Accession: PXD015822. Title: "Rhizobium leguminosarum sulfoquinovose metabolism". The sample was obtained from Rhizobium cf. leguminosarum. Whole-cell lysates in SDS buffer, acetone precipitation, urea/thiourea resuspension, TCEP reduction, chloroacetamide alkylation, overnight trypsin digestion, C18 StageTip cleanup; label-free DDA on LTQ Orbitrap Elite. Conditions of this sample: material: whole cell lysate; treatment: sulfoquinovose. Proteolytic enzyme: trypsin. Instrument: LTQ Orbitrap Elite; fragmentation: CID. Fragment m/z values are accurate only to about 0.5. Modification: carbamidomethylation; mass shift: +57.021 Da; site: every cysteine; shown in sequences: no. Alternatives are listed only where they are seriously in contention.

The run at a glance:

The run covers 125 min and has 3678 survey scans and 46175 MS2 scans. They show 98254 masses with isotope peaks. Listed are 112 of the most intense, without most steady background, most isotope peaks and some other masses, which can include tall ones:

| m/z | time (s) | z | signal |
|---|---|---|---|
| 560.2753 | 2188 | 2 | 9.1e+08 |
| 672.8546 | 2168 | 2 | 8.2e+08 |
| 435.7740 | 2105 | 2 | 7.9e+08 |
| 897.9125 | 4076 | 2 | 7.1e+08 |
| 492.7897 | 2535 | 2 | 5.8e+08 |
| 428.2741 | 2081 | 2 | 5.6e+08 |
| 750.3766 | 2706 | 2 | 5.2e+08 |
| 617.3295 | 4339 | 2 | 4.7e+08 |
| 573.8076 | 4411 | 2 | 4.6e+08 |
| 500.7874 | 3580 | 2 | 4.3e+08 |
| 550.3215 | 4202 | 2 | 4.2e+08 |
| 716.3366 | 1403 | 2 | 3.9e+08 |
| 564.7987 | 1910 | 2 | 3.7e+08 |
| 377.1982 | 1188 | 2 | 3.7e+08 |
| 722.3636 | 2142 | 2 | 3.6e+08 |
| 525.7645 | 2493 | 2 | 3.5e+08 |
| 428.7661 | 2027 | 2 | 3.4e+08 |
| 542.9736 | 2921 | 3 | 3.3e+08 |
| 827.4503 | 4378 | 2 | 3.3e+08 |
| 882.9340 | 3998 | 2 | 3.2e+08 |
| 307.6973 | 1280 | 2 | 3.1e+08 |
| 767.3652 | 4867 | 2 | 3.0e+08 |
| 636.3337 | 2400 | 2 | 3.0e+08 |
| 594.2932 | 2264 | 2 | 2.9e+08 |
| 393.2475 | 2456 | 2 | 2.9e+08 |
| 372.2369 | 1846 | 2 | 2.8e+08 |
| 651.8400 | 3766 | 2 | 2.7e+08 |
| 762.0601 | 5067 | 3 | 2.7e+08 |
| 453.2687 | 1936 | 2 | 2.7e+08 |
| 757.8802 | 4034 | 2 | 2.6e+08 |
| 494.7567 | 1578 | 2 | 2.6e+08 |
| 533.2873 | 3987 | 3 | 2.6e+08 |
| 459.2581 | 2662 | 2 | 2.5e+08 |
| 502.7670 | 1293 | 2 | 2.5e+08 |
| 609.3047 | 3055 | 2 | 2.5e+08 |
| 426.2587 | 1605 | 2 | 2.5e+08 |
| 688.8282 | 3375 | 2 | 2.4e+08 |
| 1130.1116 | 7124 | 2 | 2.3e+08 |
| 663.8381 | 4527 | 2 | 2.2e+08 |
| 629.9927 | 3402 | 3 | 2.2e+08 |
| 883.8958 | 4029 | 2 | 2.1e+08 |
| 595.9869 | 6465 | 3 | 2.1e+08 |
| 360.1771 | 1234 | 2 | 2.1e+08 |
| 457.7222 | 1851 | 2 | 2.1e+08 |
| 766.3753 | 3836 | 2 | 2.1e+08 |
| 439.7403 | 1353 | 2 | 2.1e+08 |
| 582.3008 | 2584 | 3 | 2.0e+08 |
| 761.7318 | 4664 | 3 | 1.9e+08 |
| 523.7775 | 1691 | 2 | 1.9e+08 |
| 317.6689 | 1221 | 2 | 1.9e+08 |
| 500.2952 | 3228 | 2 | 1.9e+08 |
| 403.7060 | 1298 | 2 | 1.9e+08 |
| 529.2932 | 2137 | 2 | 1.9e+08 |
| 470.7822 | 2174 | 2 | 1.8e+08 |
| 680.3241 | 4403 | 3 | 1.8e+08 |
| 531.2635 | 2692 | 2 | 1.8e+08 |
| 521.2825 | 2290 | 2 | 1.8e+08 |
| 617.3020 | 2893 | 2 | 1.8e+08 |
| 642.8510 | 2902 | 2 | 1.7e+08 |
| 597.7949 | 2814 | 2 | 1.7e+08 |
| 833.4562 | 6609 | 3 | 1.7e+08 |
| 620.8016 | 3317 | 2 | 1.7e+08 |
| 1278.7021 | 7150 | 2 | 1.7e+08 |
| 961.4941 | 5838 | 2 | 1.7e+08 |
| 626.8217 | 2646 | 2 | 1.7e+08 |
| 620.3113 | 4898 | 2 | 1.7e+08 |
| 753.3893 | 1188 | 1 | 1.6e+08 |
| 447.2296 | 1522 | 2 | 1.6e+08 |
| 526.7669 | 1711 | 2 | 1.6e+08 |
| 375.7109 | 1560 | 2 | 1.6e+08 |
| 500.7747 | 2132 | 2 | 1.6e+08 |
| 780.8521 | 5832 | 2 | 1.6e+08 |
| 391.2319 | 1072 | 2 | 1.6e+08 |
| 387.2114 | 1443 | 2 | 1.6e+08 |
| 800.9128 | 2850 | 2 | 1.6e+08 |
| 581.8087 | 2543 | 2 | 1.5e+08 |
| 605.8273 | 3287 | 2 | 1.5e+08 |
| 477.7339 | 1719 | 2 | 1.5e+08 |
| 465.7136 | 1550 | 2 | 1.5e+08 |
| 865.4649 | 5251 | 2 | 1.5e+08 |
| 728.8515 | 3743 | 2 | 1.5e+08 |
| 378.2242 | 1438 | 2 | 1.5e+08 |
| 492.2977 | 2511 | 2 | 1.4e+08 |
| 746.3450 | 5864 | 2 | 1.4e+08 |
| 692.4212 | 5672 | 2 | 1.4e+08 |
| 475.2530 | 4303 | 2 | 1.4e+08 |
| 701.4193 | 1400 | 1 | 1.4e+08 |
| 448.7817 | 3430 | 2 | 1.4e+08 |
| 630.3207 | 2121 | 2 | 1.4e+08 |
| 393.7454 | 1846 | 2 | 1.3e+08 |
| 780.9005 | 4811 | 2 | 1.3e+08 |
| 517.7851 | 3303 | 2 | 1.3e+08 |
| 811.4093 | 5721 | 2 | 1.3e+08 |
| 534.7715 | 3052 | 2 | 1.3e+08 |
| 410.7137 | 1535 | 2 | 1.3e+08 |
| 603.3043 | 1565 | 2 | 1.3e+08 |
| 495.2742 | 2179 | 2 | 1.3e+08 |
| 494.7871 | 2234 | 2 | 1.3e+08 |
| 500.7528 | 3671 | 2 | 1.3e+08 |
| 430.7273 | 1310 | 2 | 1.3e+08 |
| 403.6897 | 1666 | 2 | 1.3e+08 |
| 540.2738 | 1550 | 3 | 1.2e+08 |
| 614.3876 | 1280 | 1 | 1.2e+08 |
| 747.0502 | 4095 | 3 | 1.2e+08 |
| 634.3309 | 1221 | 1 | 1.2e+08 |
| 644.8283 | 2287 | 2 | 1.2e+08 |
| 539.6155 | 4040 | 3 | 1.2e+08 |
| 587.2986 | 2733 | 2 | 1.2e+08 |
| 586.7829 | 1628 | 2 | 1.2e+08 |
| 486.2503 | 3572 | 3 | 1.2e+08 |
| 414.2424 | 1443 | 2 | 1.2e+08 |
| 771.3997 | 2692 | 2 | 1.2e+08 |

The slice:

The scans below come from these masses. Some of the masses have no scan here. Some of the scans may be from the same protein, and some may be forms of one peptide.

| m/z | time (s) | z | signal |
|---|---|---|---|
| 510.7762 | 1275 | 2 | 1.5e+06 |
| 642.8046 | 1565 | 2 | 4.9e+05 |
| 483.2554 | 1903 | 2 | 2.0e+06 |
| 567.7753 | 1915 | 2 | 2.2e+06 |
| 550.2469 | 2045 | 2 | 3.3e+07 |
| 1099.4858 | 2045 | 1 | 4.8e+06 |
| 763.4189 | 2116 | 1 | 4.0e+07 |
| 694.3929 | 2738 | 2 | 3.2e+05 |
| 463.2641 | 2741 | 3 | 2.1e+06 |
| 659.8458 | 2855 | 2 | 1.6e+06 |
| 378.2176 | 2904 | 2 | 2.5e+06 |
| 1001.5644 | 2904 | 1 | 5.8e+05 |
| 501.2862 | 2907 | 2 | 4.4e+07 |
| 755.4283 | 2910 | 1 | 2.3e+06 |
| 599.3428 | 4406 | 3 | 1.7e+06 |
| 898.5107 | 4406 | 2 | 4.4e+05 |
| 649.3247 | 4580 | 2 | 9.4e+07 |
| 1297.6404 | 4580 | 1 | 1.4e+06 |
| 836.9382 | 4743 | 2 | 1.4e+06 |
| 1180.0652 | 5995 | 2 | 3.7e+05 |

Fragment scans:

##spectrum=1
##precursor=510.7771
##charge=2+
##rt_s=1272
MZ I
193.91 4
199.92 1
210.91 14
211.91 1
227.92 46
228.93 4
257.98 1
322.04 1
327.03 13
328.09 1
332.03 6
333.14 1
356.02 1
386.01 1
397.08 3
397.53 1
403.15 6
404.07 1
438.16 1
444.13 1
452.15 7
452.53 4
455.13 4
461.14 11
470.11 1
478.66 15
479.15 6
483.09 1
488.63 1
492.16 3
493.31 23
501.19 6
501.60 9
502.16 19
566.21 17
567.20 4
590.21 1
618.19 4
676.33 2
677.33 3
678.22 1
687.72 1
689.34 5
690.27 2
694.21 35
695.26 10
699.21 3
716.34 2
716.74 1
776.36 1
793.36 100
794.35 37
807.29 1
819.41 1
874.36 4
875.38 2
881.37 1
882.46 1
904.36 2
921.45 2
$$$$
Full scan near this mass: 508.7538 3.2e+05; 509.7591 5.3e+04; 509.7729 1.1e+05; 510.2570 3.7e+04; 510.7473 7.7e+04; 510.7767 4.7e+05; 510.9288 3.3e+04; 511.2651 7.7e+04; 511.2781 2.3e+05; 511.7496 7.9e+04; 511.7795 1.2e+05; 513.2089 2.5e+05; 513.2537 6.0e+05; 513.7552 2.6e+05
Labelled peaks: {"210.91": "b2-NH3+", "227.92": "b2+", "327.03": "b3+", "332.03": "y3+", "397.08": "y7++", "403.15": "y4+", "404.07": "y4+ iso1", "455.13": "b4+", "461.14": "y8++", "501.60": "parent-H2O++", "566.21": "y5+", "567.20": "y5+ iso1", "618.19": "b5+", "689.34": "b6+", "690.27": "b6+ iso1", "694.21": "y6+", "695.26": "y6+ iso1", "793.36": "y7+", "794.35": "y7+ iso1", "874.36": "b8+", "875.38": "b8+ iso1", "904.36": "y8-NH3+", "921.45": "y8+"}
Proposed peptide: VQVQYAGQK
Probability: 99%
Source protein: Dipeptide transport system ATP-binding protein (GGI64_002466, A0A7Z0DXW8, Rhizobium leguminosarum)

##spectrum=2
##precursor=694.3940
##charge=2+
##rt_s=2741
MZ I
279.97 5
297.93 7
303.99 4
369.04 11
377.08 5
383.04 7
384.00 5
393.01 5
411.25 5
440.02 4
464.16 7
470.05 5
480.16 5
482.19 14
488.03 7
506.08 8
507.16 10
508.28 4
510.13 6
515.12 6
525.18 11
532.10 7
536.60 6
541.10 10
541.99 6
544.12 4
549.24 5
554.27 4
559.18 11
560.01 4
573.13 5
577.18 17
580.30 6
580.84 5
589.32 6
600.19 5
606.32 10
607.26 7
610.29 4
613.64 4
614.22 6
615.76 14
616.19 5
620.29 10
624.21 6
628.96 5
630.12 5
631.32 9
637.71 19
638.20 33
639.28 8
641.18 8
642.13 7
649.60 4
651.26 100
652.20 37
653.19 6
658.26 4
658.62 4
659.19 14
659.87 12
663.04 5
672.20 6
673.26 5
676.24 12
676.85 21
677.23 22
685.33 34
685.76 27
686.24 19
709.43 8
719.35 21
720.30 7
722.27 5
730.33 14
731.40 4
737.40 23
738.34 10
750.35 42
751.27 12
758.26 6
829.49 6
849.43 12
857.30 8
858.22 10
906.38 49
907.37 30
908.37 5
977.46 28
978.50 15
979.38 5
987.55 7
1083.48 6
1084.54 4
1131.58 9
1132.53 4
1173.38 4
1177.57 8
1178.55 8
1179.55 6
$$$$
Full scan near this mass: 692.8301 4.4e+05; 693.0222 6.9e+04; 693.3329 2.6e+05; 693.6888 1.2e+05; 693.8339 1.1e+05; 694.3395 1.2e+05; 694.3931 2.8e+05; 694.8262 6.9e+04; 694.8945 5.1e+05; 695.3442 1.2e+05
Labelled peaks: {"369.04": "y3+", "411.25": "b4+", "464.16": "b5-H2O+", "480.16": "y4-NH3+", "482.19": "b5+", "554.27": "y5+", "610.29": "a7+", "620.29": "b7-H2O+", "637.71": "y13++", "651.26": "y6+", "652.20": "y6+ iso1", "685.33": "parent-H2O++", "709.43": "a8+", "719.35": "b8-H2O+", "720.30": "b8-H2O+ iso1", "737.40": "b8+", "738.34": "b8+ iso1", "750.35": "y7+", "751.27": "y7+ iso1", "849.43": "y8+", "906.38": "y9+", "907.37": "y9+ iso1", "977.46": "y10+", "978.50": "y10+ iso1", "1177.57": "y12+"}
Proposed peptide: LPSIAGVVPGQHGR
Probability: 99%
Source protein: Dipeptide transport system ATP-binding protein (GGI64_002466, A0A7Z0DXW8, Rhizobium leguminosarum)

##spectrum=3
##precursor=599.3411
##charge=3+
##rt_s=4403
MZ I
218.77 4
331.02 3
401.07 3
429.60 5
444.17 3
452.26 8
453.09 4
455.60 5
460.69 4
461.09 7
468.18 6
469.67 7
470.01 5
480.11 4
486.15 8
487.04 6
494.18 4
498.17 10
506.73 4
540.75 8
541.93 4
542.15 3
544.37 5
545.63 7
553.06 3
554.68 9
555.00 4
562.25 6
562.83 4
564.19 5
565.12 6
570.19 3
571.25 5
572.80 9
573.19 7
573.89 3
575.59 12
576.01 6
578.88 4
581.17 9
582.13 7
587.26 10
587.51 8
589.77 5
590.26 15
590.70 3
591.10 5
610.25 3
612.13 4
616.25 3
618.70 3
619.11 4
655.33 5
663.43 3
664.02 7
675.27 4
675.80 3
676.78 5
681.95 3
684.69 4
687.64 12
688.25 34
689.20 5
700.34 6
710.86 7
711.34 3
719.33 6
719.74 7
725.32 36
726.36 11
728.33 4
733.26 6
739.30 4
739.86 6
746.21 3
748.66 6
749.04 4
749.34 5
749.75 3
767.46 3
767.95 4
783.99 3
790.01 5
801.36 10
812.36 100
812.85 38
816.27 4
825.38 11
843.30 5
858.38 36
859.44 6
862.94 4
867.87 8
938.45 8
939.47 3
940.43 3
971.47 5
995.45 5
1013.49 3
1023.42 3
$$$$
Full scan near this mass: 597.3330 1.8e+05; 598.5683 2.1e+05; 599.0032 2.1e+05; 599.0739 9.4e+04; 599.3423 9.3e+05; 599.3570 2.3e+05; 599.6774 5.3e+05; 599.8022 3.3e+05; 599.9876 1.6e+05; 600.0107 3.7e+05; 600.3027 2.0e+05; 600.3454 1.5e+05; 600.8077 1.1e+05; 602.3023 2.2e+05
Labelled peaks: {"444.17": "y4+", "486.15": "y9++", "498.17": "b10++", "554.68": "b11++", "573.19": "y5+", "575.59": "y16+++", "587.26": "a6+", "688.25": "y6+", "689.20": "y6+ iso1", "801.36": "y7+", "812.36": "y15++", "825.38": "b8+ or b16++", "858.38": "y8+", "859.44": "y8+ iso1", "938.45": "b9+", "939.47": "b9+ iso1", "971.47": "y9+", "995.45": "b10+"}
Proposed peptide: ATGEQKPLLGLDELIAK
Probability: 99%
Source protein: DUF934 domain-containing protein (HLI17_11690, A0A7Y2W587, Rhizobium laguerreae)

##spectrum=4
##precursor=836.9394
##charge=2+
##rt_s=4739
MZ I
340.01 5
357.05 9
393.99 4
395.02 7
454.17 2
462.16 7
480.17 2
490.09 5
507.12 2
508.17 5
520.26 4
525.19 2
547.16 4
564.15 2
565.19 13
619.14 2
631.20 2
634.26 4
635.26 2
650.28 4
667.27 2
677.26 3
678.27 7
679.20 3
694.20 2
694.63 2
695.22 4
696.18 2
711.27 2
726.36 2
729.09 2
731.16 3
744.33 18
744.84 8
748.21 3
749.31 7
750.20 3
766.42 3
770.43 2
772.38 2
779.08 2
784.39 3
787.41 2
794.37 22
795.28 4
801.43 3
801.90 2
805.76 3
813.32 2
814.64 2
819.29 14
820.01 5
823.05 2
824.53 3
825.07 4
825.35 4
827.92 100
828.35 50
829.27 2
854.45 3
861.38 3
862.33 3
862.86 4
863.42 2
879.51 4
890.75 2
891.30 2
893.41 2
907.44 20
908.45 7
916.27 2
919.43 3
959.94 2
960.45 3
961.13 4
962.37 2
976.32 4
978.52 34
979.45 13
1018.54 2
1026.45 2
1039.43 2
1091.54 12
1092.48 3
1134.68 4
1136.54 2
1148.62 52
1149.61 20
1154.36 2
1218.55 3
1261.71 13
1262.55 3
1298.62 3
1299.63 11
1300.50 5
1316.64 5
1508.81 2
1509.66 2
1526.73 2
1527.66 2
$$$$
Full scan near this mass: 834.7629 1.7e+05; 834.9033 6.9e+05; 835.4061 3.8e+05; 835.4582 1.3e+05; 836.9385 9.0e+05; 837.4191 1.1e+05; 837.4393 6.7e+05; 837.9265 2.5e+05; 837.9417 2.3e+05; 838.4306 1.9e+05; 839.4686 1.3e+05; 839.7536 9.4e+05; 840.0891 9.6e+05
Labelled peaks: {"357.05": "y3+", "508.17": "b5-NH3+", "520.26": "y4+", "525.19": "b5+", "565.19": "b6-NH3+", "634.26": "y5+", "677.26": "b7-H2O+", "678.27": "b7-NH3+", "679.20": "b7-NH3+ iso1", "744.33": "y13++", "749.31": "b8-NH3+", "750.20": "b8-NH3+ iso1", "766.42": "b8+", "794.37": "y6+", "795.28": "y6+ iso1", "827.92": "parent-H2O++", "879.51": "b9+", "907.44": "y7+", "908.45": "y7+ iso1", "960.45": "y8-H2O+", "978.52": "y8+", "979.45": "y8+ iso1", "1039.43": "b10+", "1091.54": "y9+", "1092.48": "y9+ iso1", "1136.54": "b11-NH3+", "1148.62": "y10+", "1149.61": "y10+ iso1", "1261.71": "y11+", "1262.55": "y11+ iso1", "1298.62": "b12-H2O+", "1299.63": "b12-NH3+", "1300.50": "b12-NH3+ iso1", "1316.64": "b12+", "1526.73": "b14+", "1527.66": "b14+ iso1"}
Proposed peptide: QGPELGLALCNYPLK
Probability: 99%
Source protein: Dipeptide transport system ATP-binding protein (GGI64_002466, A0A7Z0DXW8, Rhizobium leguminosarum)

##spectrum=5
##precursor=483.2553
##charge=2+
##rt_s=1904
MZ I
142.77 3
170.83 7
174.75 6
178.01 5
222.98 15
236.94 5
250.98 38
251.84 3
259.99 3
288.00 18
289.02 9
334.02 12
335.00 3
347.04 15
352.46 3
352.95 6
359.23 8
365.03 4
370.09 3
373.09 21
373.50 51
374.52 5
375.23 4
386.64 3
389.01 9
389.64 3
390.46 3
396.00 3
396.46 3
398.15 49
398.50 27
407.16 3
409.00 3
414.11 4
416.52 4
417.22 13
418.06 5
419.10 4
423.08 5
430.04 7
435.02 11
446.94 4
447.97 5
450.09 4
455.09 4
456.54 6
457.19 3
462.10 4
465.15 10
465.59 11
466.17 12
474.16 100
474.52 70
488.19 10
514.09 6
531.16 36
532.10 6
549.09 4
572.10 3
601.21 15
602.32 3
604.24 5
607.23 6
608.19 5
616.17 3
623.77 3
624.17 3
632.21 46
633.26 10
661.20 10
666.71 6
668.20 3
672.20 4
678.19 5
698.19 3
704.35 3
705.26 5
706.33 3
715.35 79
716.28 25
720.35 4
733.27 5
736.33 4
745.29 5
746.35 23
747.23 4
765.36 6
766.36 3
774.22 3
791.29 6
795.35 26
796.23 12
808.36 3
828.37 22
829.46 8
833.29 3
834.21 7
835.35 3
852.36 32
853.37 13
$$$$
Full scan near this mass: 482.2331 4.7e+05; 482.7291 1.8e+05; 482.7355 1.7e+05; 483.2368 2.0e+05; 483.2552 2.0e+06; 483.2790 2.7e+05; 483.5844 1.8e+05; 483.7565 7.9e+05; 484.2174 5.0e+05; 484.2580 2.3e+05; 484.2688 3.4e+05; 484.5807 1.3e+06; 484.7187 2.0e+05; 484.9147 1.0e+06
Labelled peaks: {"288.00": "y2+", "334.02": "b3+", "398.15": "y6++", "417.22": "y3+", "435.02": "b4+", "474.16": "parent-H2O++", "531.16": "y4+", "549.09": "b5+", "632.21": "y5+", "633.26": "y5+ iso1", "661.20": "b6-NH3+", "678.19": "b6+", "774.22": "b7-NH3+", "791.29": "b7+", "795.35": "y6+", "796.23": "y6+ iso1", "852.36": "y7+", "853.37": "y7+ iso1"}
Proposed peptide: LGYTNELR
Probability: 99%
Source protein: DUF934 domain-containing protein (HLI17_11690, A0A7Y2W587, Rhizobium laguerreae)

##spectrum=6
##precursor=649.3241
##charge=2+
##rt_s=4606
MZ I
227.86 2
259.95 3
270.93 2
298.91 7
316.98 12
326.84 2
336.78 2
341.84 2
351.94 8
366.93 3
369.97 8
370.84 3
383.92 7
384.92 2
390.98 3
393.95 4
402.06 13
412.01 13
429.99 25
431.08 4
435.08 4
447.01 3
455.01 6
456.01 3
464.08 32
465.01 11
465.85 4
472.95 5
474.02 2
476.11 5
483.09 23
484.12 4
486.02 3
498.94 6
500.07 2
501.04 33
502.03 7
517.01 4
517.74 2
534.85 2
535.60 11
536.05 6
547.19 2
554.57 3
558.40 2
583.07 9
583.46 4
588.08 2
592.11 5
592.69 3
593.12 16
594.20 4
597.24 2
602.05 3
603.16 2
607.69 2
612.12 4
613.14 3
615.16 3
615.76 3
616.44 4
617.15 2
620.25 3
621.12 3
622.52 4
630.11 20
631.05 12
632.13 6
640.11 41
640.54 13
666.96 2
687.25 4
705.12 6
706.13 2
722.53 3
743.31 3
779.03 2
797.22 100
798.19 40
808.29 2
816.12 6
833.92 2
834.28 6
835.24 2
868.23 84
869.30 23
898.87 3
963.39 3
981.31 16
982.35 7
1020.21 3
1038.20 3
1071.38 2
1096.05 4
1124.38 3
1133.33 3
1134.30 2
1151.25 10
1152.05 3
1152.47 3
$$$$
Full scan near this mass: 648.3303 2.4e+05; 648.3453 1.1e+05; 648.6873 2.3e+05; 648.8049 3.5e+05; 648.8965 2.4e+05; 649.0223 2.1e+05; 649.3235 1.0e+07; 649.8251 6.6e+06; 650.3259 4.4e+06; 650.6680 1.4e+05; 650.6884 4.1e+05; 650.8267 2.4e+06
Labelled peaks: {"259.95": "y2+", "298.91": "b4-H2O+", "316.98": "b4+ or y3+", "402.06": "a5+", "412.01": "b5-H2O+", "429.99": "b5+", "431.08": "b5+ iso1", "464.08": "y4+", "465.01": "y4+ iso1", "483.09": "b6-H2O+", "484.12": "b6-H2O+ iso1", "501.04": "b6+", "502.03": "b6+ iso1", "583.07": "y11-H2O++", "593.12": "y5+", "594.20": "y5+ iso1", "630.11": "b7-H2O+", "640.11": "parent-H2O++", "705.12": "b8+", "706.13": "b8+ iso1", "797.22": "y7+", "798.19": "y7+ iso1", "816.12": "b9-H2O+", "834.28": "b9+", "835.24": "b9+ iso1", "868.23": "y8+", "869.30": "y8+ iso1", "981.31": "y9+", "982.35": "y9+ iso1", "1020.21": "b11-H2O+", "1038.20": "b11+", "1133.33": "b12-H2O+", "1134.30": "b12-H2O+ iso1", "1151.25": "b12+"}
Proposed peptide: GGSDLAFGEFGLK
Probability: 99%
Source protein: Large ribosomal subunit protein uL16 (rplP, B5ZYU2, Rhizobium leguminosarum)

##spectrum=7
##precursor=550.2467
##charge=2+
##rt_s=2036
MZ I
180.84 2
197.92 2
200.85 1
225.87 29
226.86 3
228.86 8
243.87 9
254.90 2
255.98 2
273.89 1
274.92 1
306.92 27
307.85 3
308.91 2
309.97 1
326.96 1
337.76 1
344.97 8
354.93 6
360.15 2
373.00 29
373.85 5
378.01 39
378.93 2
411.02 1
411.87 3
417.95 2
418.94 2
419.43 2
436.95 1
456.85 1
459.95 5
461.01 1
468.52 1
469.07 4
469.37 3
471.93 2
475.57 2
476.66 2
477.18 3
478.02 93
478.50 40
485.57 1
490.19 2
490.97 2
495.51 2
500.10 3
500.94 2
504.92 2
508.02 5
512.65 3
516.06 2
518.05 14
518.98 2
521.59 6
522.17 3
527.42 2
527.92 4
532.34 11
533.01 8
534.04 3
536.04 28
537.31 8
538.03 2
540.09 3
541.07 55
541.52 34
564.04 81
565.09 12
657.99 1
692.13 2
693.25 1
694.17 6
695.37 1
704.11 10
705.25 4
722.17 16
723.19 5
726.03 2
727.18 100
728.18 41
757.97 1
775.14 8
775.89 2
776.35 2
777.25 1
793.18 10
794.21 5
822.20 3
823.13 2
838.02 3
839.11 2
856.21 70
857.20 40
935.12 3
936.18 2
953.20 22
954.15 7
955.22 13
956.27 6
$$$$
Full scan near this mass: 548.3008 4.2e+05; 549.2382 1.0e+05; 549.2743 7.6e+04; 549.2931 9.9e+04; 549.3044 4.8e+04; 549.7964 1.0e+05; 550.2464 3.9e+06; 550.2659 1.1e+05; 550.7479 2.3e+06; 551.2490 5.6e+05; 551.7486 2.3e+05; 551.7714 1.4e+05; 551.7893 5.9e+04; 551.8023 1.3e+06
Labelled peaks: {"225.87": "b3-H2O+", "243.87": "b3+", "306.92": "y2+", "344.97": "a4+", "354.93": "b4-H2O+", "373.00": "b4+", "373.85": "b4+ iso1", "378.01": "y3+", "378.93": "y3+ iso1", "478.02": "y7++", "518.05": "b5-H2O+", "518.98": "b5-H2O+ iso1", "521.59": "y8++", "536.04": "b5+", "541.07": "parent-H2O++", "564.04": "y4+", "565.09": "y4+ iso1", "694.17": "a6+", "704.11": "b6-H2O+", "705.25": "b6-H2O+ iso1", "722.17": "b6+", "723.19": "b6+ iso1", "727.18": "y5+", "728.18": "y5+ iso1", "775.14": "b7-H2O+", "793.18": "b7+", "794.21": "b7+ iso1", "856.21": "y6+", "857.20": "y6+ iso1", "935.12": "b8-H2O+", "936.18": "b8-H2O+ iso1", "953.20": "b8+", "954.15": "b8+ iso1", "955.22": "y7+", "956.27": "y7+ iso1"}
Proposed peptide: GSVEYWACK
Probability: 99%
Source protein: Large ribosomal subunit protein uL16 (rplP, B5ZYU2, Rhizobium leguminosarum)

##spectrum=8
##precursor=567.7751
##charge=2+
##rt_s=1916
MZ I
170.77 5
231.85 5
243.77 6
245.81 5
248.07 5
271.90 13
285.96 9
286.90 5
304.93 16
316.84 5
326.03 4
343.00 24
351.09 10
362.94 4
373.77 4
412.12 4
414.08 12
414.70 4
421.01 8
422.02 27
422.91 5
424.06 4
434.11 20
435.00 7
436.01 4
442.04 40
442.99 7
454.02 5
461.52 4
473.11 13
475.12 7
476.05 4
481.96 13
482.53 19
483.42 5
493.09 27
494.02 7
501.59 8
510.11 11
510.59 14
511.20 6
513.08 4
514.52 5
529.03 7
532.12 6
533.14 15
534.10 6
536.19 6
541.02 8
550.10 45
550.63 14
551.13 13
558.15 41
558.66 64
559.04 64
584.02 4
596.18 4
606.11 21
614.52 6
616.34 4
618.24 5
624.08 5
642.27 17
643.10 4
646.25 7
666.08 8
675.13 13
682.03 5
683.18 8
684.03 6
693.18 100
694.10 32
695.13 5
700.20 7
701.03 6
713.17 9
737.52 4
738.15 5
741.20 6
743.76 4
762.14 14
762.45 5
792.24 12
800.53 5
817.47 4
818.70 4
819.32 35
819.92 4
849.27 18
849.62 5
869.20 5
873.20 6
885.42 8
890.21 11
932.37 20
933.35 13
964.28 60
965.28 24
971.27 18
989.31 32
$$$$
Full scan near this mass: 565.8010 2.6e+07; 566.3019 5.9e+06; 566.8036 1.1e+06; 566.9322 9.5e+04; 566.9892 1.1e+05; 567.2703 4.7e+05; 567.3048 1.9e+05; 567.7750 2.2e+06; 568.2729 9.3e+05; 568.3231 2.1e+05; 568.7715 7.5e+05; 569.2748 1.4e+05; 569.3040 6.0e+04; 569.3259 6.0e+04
Labelled peaks: {"285.96": "b3+", "343.00": "b4+", "414.08": "a5+", "422.02": "y3+", "422.91": "y3+ iso1", "442.04": "b5+", "442.99": "b5+ iso1", "475.12": "y4-H2O+", "482.53": "y9++", "493.09": "y4+", "494.02": "y4+ iso1", "529.03": "b6+", "559.04": "parent-H2O++", "606.11": "y5+", "642.27": "b7+", "643.10": "b7+ iso1", "675.13": "y6-H2O+", "693.18": "y6+", "694.10": "y6+ iso1", "713.17": "b8+", "792.24": "y7+", "849.27": "y8+", "873.20": "b9+", "964.28": "y9+", "965.28": "y9+ iso1"}
Proposed peptide: AVDGVSLACDK
Probability: 99%
Source protein: a variant or close relative of Dipeptide transport system ATP-binding protein (GGI64_002466, A0A7Z0DXW8, Rhizobium leguminosarum)

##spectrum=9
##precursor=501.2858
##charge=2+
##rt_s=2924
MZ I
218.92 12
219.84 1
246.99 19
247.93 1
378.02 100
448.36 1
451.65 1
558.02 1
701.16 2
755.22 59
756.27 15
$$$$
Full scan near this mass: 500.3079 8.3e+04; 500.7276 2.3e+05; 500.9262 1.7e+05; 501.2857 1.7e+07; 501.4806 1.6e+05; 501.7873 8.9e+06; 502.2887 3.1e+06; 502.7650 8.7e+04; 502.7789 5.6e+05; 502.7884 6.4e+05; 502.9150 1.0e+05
Labelled peaks: {"218.92": "a2+", "246.99": "b2+", "378.02": "y7++", "558.02": "b5+", "755.22": "y7+", "756.27": "y7+ iso1"}
Proposed peptide: VFPDVPVTK
Probability: 99%
Source protein: Large ribosomal subunit protein uL16 (rplP, B5ZYU2, Rhizobium leguminosarum)

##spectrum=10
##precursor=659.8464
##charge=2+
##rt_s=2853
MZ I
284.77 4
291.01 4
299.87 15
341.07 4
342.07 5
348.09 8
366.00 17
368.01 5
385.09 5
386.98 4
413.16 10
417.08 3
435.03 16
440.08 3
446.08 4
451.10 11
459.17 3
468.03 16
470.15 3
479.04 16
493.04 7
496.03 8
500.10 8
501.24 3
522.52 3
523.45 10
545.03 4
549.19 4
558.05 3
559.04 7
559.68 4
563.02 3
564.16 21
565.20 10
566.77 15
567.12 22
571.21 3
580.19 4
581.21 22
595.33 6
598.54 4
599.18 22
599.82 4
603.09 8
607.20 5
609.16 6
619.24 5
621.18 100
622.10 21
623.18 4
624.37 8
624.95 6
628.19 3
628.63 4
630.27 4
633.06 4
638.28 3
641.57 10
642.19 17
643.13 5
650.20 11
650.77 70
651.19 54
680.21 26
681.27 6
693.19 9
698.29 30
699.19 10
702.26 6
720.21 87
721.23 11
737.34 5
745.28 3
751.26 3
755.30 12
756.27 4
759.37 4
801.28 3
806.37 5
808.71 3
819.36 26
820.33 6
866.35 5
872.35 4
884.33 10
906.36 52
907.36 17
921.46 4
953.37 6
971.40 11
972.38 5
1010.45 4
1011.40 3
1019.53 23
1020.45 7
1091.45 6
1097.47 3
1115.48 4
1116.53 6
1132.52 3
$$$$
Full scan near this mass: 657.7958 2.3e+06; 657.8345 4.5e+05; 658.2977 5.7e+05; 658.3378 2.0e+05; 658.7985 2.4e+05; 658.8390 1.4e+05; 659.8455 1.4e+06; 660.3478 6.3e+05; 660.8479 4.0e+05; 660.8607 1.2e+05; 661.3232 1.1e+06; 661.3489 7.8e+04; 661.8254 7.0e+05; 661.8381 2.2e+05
Labelled peaks: {"291.01": "y3+", "348.09": "y4+", "385.09": "a4+", "413.16": "b4+", "417.08": "y5-H2O+", "435.03": "y5+", "500.10": "b5+", "501.24": "b5+ iso1", "564.16": "y6+", "565.20": "y6+ iso1", "566.77": "y12++", "571.21": "a6+", "581.21": "b6-H2O+", "599.18": "b6+", "621.18": "y7+", "622.10": "y7+ iso1", "650.77": "parent-H2O++", "680.21": "b7-H2O+", "681.27": "b7-H2O+ iso1", "698.29": "b7+", "699.19": "b7+ iso1", "702.26": "y8-H2O+", "720.21": "y8+", "721.23": "y8+ iso1", "737.34": "b8-H2O+", "755.30": "b8+", "756.27": "b8+ iso1", "801.28": "y9-H2O+", "819.36": "y9+", "820.33": "y9+ iso1", "866.35": "b9-H2O+", "884.33": "b9+", "906.36": "y10+", "907.36": "y10+ iso1", "953.37": "b10-H2O+", "971.40": "b10+", "972.38": "b10+ iso1", "1010.45": "b11-H2O+", "1019.53": "y11+", "1020.45": "y11+ iso1", "1097.47": "b12-H2O+", "1132.52": "y12+"}
Proposed peptide: GEILSVVGESGSGK
Probability: 99%
Source protein: Dipeptide transport system ATP-binding protein (GGI64_002466, A0A7Z0DXW8, Rhizobium leguminosarum)

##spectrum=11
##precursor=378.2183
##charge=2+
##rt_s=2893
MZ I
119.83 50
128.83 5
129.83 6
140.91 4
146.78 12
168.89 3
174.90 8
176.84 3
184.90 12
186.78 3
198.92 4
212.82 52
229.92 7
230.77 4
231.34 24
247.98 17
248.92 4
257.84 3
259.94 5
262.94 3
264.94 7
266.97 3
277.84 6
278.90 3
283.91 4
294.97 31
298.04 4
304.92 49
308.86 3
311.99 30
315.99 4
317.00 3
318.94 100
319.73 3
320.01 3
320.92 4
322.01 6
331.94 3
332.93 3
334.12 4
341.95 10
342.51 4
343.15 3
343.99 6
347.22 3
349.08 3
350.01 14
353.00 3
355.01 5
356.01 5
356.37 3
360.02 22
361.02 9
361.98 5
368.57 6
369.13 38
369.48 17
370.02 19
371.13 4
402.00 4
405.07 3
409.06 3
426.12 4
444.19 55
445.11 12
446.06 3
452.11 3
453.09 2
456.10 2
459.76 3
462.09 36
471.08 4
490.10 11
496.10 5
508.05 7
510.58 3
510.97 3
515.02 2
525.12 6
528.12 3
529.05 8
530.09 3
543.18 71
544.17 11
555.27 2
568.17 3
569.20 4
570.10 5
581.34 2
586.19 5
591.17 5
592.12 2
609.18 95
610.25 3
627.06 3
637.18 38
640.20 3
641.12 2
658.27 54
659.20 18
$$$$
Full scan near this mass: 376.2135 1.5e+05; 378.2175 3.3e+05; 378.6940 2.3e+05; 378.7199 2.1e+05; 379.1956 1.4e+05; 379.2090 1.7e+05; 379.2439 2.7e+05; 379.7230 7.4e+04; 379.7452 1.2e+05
Labelled peaks: {"184.90": "a2+", "212.82": "b2+", "247.98": "y2+", "311.99": "b3+", "369.13": "parent-H2O++", "409.06": "b4+", "426.12": "y4-H2O+", "444.19": "y4+", "445.11": "y4+ iso1", "490.10": "b5-H2O+", "508.05": "b5+", "543.18": "y5+", "544.17": "y5+ iso1", "591.17": "b6-H2O+", "592.12": "b6-H2O+ iso1", "609.18": "b6+", "610.25": "b6+ iso1", "640.20": "y6-H2O+", "658.27": "y6+", "659.20": "y6+ iso1"}
Proposed peptide: PDVPVTK
Probability: 99%
Source protein: Large ribosomal subunit protein uL16 (rplP, B5ZYU2, Rhizobium leguminosarum)

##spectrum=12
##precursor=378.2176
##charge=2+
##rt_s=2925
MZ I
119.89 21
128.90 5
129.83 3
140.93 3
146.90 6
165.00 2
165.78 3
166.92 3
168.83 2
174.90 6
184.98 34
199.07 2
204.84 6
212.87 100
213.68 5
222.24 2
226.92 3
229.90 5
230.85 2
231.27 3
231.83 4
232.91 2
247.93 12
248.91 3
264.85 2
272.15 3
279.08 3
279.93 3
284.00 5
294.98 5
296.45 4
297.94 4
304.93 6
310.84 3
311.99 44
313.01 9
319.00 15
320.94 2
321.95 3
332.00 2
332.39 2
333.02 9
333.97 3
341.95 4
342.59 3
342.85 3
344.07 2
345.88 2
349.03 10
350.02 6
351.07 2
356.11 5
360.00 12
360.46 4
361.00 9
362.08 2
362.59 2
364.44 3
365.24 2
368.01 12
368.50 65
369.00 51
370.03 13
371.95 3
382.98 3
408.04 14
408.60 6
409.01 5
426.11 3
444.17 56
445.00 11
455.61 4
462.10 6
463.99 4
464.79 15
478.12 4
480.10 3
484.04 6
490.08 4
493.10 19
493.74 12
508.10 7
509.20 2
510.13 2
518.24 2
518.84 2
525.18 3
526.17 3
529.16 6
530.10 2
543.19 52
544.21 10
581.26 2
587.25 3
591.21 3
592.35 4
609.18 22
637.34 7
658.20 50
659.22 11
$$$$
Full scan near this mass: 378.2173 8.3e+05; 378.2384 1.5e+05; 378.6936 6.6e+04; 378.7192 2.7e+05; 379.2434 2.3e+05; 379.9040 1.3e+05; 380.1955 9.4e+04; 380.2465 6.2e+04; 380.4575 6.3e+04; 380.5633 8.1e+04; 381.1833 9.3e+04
The same precursor as scan 11. Recurring here: scan 11's b2+, b3+, b5+, b6+, y2+, y4+, y5+ and y6+.
Labelled peaks: {"146.90": "y1+", "184.98": "a2+", "212.87": "b2+", "247.93": "y2+", "284.00": "a3+", "311.99": "b3+", "369.00": "parent-H2O++", "426.11": "y4-H2O+", "444.17": "y4+", "445.00": "y4+ iso1", "490.08": "b5-H2O+", "508.10": "b5+", "509.20": "b5+ iso1", "525.18": "y5-H2O+", "543.19": "y5+", "544.21": "y5+ iso1", "591.21": "b6-H2O+", "609.18": "b6+", "658.20": "y6+", "659.22": "y6+ iso1"}
Proposed peptide: PDVPVTK
Probability: 98%
Source protein: Large ribosomal subunit protein uL16 (rplP, B5ZYU2, Rhizobium leguminosarum)

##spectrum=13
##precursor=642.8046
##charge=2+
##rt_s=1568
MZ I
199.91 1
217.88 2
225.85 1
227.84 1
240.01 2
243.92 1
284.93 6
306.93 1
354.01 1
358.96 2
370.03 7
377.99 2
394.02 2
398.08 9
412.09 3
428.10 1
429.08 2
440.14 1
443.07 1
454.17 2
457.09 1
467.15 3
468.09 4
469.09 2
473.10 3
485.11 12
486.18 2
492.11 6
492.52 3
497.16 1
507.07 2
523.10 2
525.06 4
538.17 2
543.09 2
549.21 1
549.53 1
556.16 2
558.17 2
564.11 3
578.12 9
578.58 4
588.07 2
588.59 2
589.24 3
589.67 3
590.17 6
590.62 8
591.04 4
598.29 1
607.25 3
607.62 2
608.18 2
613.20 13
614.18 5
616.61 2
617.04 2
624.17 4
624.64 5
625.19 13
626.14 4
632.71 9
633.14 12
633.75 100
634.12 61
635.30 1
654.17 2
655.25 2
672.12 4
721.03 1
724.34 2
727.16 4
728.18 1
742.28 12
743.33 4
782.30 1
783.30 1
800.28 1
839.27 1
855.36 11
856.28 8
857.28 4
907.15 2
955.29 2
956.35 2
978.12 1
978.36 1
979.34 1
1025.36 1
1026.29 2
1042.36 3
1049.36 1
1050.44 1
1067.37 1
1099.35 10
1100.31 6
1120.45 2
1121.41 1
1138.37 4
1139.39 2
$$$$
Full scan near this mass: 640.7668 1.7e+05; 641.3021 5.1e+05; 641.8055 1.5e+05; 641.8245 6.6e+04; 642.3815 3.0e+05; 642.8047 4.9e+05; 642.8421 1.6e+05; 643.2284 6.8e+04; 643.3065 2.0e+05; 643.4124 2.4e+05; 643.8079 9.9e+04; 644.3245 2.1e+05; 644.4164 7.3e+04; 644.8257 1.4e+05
Relative to scan 7, this peptide measures about 185.12 Da heavier. Recurring here: that scan's y4+, y5+ and y7+. Moved by the same mass: that scan's b6+ to 907.15 (b8+ here), b8+ to 1138.37 (b10+ here).
Labelled peaks: {"412.09": "b5-NH3+", "564.11": "y4+", "633.75": "parent-H2O++", "727.16": "y5+", "728.18": "y5+ iso1", "907.15": "b8+", "955.29": "y7+", "956.35": "y7+ iso1", "1042.36": "y8+", "1099.35": "y9+", "1100.31": "y9+ iso1", "1138.37": "b10+", "1139.39": "b10+ iso1"}
Proposed peptide: GKGSVEYWACK
Probability: 99%
Source protein: Large ribosomal subunit protein uL16 (rplP, B5ZYU2, Rhizobium leguminosarum)

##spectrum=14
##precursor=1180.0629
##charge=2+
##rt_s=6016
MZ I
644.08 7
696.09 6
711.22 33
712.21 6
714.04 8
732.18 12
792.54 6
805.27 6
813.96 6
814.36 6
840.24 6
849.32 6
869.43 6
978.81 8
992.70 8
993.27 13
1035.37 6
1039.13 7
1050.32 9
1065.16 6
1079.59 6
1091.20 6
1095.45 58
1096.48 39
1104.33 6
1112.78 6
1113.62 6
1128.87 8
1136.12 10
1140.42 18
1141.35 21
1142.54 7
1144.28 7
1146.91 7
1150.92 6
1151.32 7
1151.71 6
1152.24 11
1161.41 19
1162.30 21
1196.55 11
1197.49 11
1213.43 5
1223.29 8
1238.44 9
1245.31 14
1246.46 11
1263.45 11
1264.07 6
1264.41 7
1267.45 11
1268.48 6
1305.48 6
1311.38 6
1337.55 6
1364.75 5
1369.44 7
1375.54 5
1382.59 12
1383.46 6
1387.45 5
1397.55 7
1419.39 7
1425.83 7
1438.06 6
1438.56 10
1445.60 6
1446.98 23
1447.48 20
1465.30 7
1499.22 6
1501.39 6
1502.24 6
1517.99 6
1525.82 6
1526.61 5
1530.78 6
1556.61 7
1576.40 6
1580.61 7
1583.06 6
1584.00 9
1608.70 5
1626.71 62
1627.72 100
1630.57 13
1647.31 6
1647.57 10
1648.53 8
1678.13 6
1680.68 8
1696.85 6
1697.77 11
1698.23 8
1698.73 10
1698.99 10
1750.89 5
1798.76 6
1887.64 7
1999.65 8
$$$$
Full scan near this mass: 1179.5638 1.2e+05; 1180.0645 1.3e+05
Labelled peaks: -
Proposed peptide: none found

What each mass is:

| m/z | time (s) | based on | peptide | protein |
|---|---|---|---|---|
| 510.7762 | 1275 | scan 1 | VQVQYAGQK | Dipeptide transport system ATP-binding protein (A0A7Z0DXW8) |
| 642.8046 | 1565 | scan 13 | GKGSVEYWACK | rplP |
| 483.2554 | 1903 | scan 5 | LGYTNELR | DUF934 domain-containing protein (A0A7Y2W587) |
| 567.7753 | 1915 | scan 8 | AVDGVSLACDK | a variant or close relative of Dipeptide transport system ATP-binding protein (A0A7Z0DXW8) |
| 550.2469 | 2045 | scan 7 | GSVEYWACK | rplP |
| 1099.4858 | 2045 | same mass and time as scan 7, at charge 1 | GSVEYWACK | rplP |
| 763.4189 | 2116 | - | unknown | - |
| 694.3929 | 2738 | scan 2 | LPSIAGVVPGQHGR | Dipeptide transport system ATP-binding protein (A0A7Z0DXW8) |
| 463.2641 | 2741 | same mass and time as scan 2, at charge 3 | LPSIAGVVPGQHGR | Dipeptide transport system ATP-binding protein (A0A7Z0DXW8) |
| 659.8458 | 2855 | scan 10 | GEILSVVGESGSGK | Dipeptide transport system ATP-binding protein (A0A7Z0DXW8) |
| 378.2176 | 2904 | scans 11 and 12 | PDVPVTK | rplP |
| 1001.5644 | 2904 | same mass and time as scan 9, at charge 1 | VFPDVPVTK | rplP |
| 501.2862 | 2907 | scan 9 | VFPDVPVTK | rplP |
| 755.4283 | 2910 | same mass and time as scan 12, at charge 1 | PDVPVTK | rplP |
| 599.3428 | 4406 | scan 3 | ATGEQKPLLGLDELIAK | DUF934 domain-containing protein (A0A7Y2W587) |
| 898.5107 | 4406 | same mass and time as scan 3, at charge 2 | ATGEQKPLLGLDELIAK | DUF934 domain-containing protein (A0A7Y2W587) |
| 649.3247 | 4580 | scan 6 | GGSDLAFGEFGLK | rplP |
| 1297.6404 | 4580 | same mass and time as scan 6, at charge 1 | GGSDLAFGEFGLK | rplP |
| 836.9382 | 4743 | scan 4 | QGPELGLALCNYPLK | Dipeptide transport system ATP-binding protein (A0A7Z0DXW8) |
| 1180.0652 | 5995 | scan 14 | unknown | - |

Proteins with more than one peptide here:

- Scans 1, 2, 4, 8 and 10: 5 peptides of Dipeptide transport system ATP-binding protein (GGI64_002466, A0A7Z0DXW8, Rhizobium leguminosarum) or of its close relatives.
- Scans 3 and 5: 2 peptides of DUF934 domain-containing protein (HLI17_11690, A0A7Y2W587, Rhizobium laguerreae). These scans cover residues 25-41 and 96-103 of its 170 residues.
- Scans 6, 7, 9, 11, 12 and 13: 5 peptides of Large ribosomal subunit protein uL16 (rplP, B5ZYU2, Rhizobium leguminosarum). These scans cover residues 23-35, 68-76 and 86-96 of its 137 residues.